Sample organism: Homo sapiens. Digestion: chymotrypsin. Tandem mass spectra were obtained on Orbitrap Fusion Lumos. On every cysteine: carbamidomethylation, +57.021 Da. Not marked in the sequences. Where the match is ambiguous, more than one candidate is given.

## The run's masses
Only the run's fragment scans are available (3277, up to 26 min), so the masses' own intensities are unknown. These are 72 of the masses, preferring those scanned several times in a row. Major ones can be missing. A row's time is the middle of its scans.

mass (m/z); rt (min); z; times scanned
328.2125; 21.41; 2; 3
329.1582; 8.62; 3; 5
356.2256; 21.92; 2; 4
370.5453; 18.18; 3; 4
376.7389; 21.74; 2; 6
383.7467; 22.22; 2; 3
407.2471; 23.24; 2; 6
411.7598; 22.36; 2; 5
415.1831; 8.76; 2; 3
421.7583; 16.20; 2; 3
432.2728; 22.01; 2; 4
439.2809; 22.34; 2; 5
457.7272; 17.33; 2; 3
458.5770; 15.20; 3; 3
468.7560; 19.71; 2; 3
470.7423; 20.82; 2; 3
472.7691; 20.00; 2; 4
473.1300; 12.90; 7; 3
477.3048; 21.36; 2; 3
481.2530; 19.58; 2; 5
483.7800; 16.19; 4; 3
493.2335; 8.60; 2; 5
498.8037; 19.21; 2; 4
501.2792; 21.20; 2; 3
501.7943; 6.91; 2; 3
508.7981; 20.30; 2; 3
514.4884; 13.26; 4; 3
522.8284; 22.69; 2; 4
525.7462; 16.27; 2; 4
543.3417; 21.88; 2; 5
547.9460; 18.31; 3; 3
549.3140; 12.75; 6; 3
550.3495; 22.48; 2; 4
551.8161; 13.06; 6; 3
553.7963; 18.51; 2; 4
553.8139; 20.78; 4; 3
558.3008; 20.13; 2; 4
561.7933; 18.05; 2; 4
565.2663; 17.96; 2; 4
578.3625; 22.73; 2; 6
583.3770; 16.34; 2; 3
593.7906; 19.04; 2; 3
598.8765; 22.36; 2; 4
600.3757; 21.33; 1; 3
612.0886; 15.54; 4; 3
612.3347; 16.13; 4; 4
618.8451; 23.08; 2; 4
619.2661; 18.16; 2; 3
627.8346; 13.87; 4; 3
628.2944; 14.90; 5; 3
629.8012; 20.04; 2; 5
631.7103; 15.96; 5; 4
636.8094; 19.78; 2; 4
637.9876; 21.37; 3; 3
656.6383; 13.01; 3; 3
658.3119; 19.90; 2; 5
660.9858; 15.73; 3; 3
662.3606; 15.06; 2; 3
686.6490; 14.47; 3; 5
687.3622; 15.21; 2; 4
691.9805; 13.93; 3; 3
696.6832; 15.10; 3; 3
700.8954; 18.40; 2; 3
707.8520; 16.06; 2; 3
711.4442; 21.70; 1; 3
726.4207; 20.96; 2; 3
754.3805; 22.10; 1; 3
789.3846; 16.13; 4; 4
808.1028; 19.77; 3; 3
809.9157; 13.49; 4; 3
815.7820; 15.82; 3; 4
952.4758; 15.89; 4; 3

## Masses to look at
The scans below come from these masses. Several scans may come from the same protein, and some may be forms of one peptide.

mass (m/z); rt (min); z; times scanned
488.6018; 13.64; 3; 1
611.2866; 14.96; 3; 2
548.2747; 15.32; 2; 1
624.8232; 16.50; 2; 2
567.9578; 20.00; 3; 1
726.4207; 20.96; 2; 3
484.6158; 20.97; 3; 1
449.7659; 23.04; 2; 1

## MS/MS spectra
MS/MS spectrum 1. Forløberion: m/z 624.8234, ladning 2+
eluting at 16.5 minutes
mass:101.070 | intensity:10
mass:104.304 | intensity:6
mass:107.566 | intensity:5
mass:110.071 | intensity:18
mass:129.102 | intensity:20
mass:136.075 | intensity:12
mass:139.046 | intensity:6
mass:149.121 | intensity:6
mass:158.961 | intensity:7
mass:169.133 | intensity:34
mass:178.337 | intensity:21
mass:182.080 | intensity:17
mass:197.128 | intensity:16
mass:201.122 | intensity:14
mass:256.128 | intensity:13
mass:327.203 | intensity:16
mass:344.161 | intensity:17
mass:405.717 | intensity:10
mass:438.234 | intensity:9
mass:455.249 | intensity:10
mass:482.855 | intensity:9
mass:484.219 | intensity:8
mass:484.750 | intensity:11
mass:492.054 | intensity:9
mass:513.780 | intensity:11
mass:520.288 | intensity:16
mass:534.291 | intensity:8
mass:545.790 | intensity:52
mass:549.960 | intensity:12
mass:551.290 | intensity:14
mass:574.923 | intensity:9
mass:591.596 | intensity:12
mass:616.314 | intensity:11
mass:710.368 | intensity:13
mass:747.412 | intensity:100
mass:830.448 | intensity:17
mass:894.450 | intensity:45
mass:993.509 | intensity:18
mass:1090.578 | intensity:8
Peaks accounted for: y(1) = 182.080 | y(4) = 551.290 | y(6) = 747.412 | y(7) = 894.450 | y(8) = 993.509 | y(9) = 1090.578 | y(9)^2 = 545.790 | b(3) = 256.128 | b(9)^2 = 484.750 | b(10)^2 = 534.291 | y(7)-CH4SO = 830.448 | b(5)-CH4SO = 438.234 | b(5)-H2O = 484.219 | p-NH3^2 = 616.314 | internal-PV-CO = 169.133 | internal-PV = 197.128 | internal-PVM(ox) = 344.161 | immonium Y = 136.075
Plausible peptides:
  TGPVM(ox)PVRNVY, 99%
Source protein: Large ribosomal subunit protein eL13 (RPL13, P26373)

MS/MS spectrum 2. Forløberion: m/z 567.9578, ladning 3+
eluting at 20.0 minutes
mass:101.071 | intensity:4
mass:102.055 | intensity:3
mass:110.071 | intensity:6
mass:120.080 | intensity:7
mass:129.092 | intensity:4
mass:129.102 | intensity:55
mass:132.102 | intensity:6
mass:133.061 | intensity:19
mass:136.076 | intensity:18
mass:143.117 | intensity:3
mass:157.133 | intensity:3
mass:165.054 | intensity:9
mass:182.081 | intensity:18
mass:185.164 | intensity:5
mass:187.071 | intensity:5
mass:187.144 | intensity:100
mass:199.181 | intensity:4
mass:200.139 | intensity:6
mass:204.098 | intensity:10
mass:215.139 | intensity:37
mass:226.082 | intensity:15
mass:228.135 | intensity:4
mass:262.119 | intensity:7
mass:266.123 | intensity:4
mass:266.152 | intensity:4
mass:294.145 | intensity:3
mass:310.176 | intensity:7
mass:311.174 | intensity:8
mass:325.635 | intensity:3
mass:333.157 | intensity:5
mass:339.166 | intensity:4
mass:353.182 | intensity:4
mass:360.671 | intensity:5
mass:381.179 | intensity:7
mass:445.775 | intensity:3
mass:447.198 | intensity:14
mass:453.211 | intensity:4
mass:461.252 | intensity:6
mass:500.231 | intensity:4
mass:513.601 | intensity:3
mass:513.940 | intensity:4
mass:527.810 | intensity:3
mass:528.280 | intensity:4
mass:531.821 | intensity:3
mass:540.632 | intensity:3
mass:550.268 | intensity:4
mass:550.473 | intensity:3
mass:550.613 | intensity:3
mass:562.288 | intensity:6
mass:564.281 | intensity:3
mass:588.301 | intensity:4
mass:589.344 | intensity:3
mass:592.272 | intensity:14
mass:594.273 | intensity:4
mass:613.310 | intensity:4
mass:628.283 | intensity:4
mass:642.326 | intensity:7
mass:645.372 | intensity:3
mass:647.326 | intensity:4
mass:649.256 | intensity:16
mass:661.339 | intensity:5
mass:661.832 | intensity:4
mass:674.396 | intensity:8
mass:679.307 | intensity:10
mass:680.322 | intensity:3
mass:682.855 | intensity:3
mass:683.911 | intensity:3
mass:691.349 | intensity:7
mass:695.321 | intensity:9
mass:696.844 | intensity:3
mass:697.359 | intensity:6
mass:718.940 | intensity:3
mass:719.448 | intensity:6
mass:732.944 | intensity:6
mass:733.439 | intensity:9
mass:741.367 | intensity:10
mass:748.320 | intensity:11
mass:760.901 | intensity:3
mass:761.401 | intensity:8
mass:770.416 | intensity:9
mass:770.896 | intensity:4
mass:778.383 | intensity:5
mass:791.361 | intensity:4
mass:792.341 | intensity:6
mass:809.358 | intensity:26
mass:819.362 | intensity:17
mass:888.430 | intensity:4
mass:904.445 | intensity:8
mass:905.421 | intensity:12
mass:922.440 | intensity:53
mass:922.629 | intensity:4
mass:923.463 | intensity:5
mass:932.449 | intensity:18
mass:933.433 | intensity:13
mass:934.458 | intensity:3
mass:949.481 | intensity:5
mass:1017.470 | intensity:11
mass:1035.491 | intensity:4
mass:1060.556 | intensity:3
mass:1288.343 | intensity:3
Peaks accounted for: y(1) = 182.081 | y(2) = 310.176 | y(4) = 528.280 | y(5) = 642.326 | y(6) = 770.416 | b(5) = 649.256 | b(6) = 748.320 | b(7) = 819.362 | b(8) = 932.449 | b(9) = 1060.556 | b(11)^2 = 661.339 | b(12)^2 = 696.844 | b(13)^2 = 760.901 | p-NH3^3 = 562.288 | immonium F = 120.080 | immonium Y = 136.076
Plausible peptides:
  FDRDDVALKNFAKY, 99%
Source protein: Ferritin heavy chain (FTH1, P02794)

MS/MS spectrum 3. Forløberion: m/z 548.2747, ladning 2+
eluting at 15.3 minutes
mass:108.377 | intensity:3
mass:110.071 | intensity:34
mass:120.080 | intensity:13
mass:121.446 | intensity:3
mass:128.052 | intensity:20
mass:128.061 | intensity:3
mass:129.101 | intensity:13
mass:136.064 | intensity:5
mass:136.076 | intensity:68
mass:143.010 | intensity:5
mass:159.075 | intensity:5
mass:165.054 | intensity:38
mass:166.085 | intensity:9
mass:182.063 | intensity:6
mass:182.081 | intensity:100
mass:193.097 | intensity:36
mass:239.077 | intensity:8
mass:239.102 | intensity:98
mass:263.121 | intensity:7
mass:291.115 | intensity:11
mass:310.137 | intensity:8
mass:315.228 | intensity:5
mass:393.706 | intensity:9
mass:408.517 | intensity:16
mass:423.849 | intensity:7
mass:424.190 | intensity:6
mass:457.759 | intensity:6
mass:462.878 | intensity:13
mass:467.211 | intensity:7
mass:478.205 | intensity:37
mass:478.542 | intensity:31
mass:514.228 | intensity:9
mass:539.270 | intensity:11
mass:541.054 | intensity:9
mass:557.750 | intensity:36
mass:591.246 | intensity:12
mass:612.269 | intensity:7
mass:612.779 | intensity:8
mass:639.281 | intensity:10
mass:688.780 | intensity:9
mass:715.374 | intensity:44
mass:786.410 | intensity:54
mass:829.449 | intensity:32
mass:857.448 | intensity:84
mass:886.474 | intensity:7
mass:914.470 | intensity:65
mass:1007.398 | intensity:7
Peaks accounted for: y(1) = 182.081 | y(2) = 239.102 | y(3) = 310.137 | b(7) = 715.374 | b(8) = 786.410 | b(8)^2 = 393.706 | b(9) = 857.448 | b(10) = 914.470 | a(9) = 829.449 | a(10) = 886.474 | p-H2O^2 = 539.270 | immonium Y = 136.076
Plausible peptides:
  LRVSGSDAAGY, 90%
Source protein: Testis-specific H1 histone (H1-7, Q75WM6)

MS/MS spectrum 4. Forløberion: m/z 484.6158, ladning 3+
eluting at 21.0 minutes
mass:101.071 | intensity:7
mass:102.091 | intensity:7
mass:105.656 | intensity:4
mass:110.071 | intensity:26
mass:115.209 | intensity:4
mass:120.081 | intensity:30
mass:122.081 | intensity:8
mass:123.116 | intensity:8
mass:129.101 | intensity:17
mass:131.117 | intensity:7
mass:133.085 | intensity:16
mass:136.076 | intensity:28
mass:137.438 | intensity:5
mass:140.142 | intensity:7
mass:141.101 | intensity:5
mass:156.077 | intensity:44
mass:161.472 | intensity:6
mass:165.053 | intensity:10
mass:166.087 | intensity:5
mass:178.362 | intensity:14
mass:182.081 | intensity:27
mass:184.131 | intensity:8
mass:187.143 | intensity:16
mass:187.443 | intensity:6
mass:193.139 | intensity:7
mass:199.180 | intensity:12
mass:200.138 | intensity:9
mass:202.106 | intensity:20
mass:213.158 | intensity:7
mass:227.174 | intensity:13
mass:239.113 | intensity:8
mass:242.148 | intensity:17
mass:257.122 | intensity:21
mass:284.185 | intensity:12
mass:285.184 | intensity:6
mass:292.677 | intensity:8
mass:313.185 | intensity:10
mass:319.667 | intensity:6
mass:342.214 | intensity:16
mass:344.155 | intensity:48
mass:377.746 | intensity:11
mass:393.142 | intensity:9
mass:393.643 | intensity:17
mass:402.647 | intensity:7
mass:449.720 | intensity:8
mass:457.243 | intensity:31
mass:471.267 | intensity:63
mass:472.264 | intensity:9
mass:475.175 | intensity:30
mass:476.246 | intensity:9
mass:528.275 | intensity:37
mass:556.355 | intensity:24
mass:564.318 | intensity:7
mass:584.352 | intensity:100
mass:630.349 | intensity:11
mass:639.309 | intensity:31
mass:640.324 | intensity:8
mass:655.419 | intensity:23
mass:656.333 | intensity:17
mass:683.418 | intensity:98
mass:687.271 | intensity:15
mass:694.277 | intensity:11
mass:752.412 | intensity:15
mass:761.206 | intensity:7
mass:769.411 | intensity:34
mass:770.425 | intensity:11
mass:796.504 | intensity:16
Peaks accounted for: y(1) = 156.077 | y(2) = 257.122 | y(3) = 344.155 | y(4) = 457.243 | y(5) = 528.275 | y(6) = 656.333 | y(7) = 769.411 | b(4) = 471.267 | b(5) = 584.352 | b(5)^2 = 292.677 | b(6) = 683.418 | b(6)^2 = 342.214 | b(7) = 796.504 | y(2)-H2O = 239.113 | y(6)-NH3 = 639.309 | y(6)-H2O^2 = 319.667 | b(2)-NH3^2 = 120.081 | a(5) = 556.355 | a(6) = 655.419 | internal-LV = 213.158 | internal-QL = 242.148 | internal-LQA = 313.185 | immonium Q = 101.071 | immonium H = 110.071
Plausible peptides:
  RVSQLVLQAISTH, 99%
Source protein: Testis-specific H1 histone (H1-7, Q75WM6)

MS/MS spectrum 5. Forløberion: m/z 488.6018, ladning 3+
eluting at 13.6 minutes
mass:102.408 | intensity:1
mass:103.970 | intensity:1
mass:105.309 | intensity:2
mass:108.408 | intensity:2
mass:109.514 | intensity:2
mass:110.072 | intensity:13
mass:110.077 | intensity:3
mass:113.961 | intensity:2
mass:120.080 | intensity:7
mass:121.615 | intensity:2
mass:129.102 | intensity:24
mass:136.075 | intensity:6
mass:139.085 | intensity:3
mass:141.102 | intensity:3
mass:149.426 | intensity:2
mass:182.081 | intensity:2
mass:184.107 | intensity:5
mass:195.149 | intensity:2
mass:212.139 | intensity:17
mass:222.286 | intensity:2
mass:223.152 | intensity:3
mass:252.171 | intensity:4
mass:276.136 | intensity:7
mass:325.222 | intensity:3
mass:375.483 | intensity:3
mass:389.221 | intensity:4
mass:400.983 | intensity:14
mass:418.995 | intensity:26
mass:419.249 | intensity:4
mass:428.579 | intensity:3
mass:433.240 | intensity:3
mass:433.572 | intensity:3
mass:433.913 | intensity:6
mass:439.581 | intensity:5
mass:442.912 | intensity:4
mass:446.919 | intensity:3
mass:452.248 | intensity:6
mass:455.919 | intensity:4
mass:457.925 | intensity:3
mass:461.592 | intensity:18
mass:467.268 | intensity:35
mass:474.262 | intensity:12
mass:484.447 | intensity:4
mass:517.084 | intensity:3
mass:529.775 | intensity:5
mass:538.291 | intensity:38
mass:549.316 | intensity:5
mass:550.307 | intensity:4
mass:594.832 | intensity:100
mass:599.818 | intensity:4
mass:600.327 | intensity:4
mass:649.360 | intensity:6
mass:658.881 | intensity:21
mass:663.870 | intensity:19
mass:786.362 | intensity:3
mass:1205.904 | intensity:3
Peaks accounted for: y(5) = 549.316 | y(8)^2 = 474.262 | y(9)^2 = 538.291 | y(10)^2 = 594.832 | y(11)^2 = 658.881 | b(2) = 276.136 | b(3) = 389.221 | y(9)-NH3^2 = 529.775 | b(2)-CH4SO = 212.139 | b(3)-CH4SO = 325.222 | p-CH4SO^3 = 467.268 | immonium F = 120.080
Plausible peptides:
  M(ox)KLQNQRGGRIF, 90%
Source protein: Ferritin heavy chain (FTH1, P02794)

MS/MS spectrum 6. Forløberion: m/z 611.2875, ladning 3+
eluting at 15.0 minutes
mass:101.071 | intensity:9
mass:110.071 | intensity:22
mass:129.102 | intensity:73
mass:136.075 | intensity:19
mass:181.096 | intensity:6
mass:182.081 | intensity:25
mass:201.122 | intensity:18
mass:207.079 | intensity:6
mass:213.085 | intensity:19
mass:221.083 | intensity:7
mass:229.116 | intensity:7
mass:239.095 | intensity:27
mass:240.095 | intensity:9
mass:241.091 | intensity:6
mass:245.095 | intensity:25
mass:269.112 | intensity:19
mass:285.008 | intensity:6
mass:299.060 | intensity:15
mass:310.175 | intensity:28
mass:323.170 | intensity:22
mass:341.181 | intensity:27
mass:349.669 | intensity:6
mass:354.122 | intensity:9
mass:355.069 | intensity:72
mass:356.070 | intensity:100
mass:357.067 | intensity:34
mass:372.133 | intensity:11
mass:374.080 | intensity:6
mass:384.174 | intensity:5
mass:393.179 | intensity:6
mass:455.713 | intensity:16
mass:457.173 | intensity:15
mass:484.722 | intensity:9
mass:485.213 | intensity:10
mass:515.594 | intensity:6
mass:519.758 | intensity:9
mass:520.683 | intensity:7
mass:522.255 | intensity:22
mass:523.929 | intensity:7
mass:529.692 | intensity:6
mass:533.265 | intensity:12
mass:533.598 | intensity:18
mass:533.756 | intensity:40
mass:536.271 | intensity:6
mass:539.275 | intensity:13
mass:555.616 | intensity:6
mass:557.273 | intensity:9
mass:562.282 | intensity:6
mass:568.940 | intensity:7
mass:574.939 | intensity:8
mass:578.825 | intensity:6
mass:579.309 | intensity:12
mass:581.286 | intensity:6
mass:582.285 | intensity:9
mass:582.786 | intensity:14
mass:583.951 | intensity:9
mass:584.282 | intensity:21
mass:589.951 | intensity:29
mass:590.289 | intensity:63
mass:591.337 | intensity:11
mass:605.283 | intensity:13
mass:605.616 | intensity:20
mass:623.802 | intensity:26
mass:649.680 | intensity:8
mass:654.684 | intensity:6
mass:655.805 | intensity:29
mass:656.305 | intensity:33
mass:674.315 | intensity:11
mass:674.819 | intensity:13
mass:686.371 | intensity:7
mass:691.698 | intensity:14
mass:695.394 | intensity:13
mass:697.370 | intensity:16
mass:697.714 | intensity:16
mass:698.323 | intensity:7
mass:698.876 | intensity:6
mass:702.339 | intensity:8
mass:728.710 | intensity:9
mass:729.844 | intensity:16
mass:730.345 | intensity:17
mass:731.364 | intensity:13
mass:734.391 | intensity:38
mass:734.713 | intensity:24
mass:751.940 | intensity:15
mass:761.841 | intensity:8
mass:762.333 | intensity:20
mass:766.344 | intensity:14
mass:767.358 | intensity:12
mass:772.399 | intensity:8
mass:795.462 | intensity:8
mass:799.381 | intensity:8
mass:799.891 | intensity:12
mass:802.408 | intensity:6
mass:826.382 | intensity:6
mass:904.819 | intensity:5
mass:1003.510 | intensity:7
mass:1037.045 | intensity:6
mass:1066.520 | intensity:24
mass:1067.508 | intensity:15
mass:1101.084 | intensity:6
Peaks accounted for: y(1) = 182.081 | y(2) = 310.175 | y(4) = 522.255 | y(6) = 766.344 | y(12)^2 = 674.315 | y(14)^2 = 799.381 | y(14)^3 = 533.265 | b(3) = 372.133 | b(4) = 485.213 | b(6)^2 = 349.669 | b(8)^2 = 455.713 | b(10) = 1066.520 | b(10)^2 = 533.756 | b(11)^2 = 582.285 | b(12)^2 = 655.805 | b(14)^2 = 761.841 | b(3)-H2O = 354.122 | a(2) = 207.079 | p-CH4SO^3 = 589.951 | p-H2O^3 = 605.283 | p-NH3^3 = 605.616 | internal-PDK = 341.181 | internal-PM(ox)PD = 457.173 | immonium H = 110.071 | immonium Y = 136.075 | y(14)^3 M+1 = 533.598 | b(12)^2 M+1 = 656.305 | y(12)^2 M+1 = 674.819
Plausible peptides:
  M(ox)SHLGRPDGVPM(ox)PDKY, 99%
Source protein: Phosphoglycerate kinase 2 (PGK2, P07205) (or a close relative)

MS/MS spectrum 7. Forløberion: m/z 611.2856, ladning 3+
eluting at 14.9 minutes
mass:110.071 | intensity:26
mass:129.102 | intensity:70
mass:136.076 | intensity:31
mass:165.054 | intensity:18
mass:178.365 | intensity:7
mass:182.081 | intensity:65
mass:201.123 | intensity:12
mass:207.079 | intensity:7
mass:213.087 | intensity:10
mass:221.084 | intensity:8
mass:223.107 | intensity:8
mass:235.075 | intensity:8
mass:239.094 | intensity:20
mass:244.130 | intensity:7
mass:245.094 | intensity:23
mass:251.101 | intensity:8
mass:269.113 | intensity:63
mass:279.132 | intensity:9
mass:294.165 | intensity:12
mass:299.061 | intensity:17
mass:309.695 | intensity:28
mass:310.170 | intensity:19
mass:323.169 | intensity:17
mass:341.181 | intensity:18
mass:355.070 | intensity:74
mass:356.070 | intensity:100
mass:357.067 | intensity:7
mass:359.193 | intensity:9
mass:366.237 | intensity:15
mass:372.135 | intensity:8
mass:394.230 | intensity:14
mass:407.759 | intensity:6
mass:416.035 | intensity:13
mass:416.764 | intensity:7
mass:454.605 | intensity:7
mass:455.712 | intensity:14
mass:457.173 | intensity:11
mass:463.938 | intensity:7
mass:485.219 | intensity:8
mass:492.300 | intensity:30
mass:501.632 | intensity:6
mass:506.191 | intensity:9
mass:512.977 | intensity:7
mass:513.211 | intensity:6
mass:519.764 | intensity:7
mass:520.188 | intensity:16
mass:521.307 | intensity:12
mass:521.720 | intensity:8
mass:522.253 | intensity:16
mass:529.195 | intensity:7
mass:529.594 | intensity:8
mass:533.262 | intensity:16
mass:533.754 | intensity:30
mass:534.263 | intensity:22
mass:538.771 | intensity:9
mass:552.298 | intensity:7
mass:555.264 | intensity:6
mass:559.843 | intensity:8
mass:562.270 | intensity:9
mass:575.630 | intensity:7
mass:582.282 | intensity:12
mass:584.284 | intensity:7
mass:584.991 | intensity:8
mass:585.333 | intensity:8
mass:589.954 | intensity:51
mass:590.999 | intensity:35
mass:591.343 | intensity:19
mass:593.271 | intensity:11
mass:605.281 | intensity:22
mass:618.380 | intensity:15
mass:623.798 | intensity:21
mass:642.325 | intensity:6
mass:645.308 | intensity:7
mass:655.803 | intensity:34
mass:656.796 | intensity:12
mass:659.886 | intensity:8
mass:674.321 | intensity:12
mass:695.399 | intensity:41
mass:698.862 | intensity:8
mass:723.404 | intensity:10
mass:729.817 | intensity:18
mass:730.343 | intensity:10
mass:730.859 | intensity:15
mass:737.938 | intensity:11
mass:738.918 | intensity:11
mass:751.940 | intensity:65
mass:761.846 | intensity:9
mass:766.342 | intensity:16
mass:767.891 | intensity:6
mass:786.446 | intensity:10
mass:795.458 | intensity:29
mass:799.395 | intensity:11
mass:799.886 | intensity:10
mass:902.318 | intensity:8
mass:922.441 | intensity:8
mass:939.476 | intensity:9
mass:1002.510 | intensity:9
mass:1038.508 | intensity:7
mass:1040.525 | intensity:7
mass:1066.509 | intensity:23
The same precursor as scan 6 and at about the same time. The peaks in common include scan 6's b(14)^2, y(1), y(2), y(4), y(6), y(12)^2, y(14)^2 and y(14)^3.
Peaks accounted for: y(1) = 182.081 | y(2) = 310.170 | y(4) = 522.253 | y(6) = 766.342 | y(8) = 922.441 | y(12)^2 = 674.321 | y(13)^2 = 730.859 | y(14)^2 = 799.395 | y(14)^3 = 533.262 | b(2) = 235.075 | b(3) = 372.135 | b(4) = 485.219 | b(8)^2 = 455.712 | b(10) = 1066.509 | b(10)^2 = 533.754 | b(11)^2 = 582.282 | b(12)^2 = 655.803 | b(14)^2 = 761.846 | y(12)-CH4SO^2 = 642.325 | y(13)-CH4SO^2 = 698.862 | b(10)-CH4SO = 1002.510 | a(2) = 207.079 | a(10) = 1038.508 | p-CH4SO^3 = 589.954 | p-H2O^3 = 605.281 | internal-PDK = 341.181 | internal-PM(ox)PD = 457.173 | immonium H = 110.071 | immonium Y = 136.076
Plausible peptides:
  M(ox)SHLGRPDGVPM(ox)PDKY, 99%
Source protein: Phosphoglycerate kinase 2 (PGK2, P07205) (or a close relative)

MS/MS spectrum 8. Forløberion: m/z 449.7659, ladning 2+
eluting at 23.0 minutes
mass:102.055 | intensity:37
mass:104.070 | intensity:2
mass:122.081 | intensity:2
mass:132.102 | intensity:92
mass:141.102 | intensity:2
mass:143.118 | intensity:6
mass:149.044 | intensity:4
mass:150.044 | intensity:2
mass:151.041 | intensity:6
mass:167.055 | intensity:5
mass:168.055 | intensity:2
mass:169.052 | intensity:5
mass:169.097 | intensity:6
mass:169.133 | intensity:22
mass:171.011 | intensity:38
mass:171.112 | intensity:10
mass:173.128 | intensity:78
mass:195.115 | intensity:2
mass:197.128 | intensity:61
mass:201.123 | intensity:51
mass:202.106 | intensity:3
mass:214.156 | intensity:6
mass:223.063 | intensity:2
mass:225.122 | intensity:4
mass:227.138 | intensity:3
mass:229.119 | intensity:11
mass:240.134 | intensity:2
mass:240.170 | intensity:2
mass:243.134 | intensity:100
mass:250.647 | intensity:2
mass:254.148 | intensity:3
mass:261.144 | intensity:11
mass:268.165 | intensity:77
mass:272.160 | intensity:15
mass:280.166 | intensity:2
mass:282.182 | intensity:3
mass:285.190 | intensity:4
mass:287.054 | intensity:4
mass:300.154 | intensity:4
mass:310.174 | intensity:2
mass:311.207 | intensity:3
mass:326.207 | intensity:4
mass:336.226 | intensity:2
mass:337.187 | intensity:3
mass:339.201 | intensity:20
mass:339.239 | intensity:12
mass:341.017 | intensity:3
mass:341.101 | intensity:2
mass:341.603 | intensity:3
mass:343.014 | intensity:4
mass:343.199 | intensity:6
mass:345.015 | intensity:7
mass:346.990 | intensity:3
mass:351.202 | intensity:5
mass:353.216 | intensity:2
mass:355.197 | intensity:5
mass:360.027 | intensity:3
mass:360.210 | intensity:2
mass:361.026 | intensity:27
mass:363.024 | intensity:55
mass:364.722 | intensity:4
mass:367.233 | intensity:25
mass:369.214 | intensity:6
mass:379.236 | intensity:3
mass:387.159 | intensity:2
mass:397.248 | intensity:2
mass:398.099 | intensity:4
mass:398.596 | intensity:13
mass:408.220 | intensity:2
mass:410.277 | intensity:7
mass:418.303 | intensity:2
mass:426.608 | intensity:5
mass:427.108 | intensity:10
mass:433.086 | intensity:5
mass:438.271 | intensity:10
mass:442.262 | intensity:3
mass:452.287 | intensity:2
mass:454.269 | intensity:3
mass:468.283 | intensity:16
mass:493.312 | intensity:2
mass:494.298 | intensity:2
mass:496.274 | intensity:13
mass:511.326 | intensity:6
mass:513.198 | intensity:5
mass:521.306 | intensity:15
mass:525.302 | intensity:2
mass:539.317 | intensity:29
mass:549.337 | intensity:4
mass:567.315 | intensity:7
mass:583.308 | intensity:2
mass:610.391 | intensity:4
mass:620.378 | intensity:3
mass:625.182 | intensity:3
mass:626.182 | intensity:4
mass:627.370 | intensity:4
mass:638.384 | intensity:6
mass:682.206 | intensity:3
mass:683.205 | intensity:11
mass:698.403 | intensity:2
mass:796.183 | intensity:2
Peaks accounted for: y(1) = 132.102 | y(2) = 261.144 | y(3) = 360.210 | y(6) = 627.370 | y(7) = 698.403 | b(2) = 201.123 | b(3) = 272.160 | b(4) = 369.214 | b(5) = 468.283 | b(6) = 539.317 | b(7) = 638.384 | y(2)-H2O = 243.134 | b(3)-H2O = 254.148 | b(4)-H2O = 351.202 | b(6)-H2O = 521.306 | b(7)-H2O = 620.378 | a(2) = 173.128 | a(6) = 511.326 | a(7) = 610.391 | internal-APV = 268.165 | internal-LAP = 282.182 | internal-AVE = 300.154 | internal-APVA = 339.201 | internal-PVAV = 367.233 | internal-PVAVE = 496.274 | immonium E = 102.055
Plausible peptides:
  SLAPVAVEL, 99%
Source protein: Phosphoglycerate kinase 2 (PGK2, P07205)

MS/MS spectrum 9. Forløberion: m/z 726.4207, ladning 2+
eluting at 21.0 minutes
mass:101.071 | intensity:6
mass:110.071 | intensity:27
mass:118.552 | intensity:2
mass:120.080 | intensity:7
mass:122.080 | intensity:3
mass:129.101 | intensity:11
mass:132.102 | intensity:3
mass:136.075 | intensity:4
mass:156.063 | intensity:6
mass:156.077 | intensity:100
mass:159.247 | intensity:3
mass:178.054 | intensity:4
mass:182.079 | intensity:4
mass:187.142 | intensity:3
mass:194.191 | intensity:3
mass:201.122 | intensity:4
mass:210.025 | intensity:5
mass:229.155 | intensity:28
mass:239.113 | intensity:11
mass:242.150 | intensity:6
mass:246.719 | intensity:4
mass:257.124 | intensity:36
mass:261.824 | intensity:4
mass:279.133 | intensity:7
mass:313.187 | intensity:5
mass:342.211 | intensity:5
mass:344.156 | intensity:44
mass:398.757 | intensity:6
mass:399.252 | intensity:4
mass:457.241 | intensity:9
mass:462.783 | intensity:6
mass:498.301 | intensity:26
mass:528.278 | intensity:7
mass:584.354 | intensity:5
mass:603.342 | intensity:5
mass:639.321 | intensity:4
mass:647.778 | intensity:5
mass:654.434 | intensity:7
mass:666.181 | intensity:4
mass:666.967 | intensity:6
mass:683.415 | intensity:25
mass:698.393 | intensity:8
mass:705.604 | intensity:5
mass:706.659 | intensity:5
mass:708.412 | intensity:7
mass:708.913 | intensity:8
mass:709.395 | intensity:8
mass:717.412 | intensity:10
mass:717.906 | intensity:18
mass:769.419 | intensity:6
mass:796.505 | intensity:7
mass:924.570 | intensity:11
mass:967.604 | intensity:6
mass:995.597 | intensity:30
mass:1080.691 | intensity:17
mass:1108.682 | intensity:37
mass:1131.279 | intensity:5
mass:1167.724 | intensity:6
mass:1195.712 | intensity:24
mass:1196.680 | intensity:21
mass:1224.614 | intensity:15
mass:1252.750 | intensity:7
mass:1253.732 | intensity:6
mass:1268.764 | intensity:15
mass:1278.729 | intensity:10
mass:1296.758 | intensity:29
Same neutral mass as scan 4, in a different charge state and at about the same time. Recurring here: that scan's b(6)^2, b(7), y(1), y(2), y(3), y(4), y(5) and y(7).
Peaks accounted for: y(1) = 156.077 | y(2) = 257.124 | y(3) = 344.156 | y(4) = 457.241 | y(5) = 528.278 | y(7) = 769.419 | b(5) = 584.354 | b(6) = 683.415 | b(6)^2 = 342.211 | b(7) = 796.505 | b(7)^2 = 398.757 | b(8) = 924.570 | b(8)^2 = 462.783 | b(9) = 995.597 | b(9)^2 = 498.301 | b(10) = 1108.682 | b(11) = 1195.712 | b(12) = 1296.758 | y(2)-H2O = 239.113 | a(9) = 967.604 | a(10) = 1080.691 | a(11) = 1167.724 | a(12) = 1268.764 | p-H2O^2 = 717.412 | p-NH3^2 = 717.906 | internal-IS = 201.122 | internal-QL = 242.150 | internal-LQA = 313.187 | immonium Q = 101.071 | immonium H = 110.071
Plausible peptides:
  RVSQLVLQAISTH, 99%
Source protein: Testis-specific H1 histone (H1-7, Q75WM6)

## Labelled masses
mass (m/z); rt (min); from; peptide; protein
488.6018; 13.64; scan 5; M(ox)KLQNQRGGRIF; FTH1
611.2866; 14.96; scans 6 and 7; M(ox)SHLGRPDGVPM(ox)PDKY; PGK2 (or a close relative)
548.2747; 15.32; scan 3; LRVSGSDAAGY; H1-7
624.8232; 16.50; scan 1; TGPVM(ox)PVRNVY; RPL13
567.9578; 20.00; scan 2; FDRDDVALKNFAKY; FTH1
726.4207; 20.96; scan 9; RVSQLVLQAISTH; H1-7
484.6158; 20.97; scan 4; RVSQLVLQAISTH; H1-7
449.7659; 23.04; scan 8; SLAPVAVEL; PGK2

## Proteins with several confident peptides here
- Scans 2 and 5: 2 peptides of Ferritin heavy chain (FTH1, P02794). These scans cover residues 42-55 and 71-82 of its 183 residues.
- Scans 3, 4 and 9: 2 peptides of Testis-specific H1 histone (H1-7, Q75WM6). These scans cover residues 59-71 and 109-119 of its 255 residues.
- Scans 6, 7 and 8: 2 peptides of Phosphoglycerate kinase 2 (PGK2, P07205). These scans cover residues 61-85 of its 417 residues. 1 of the peptides could also come from a close relative.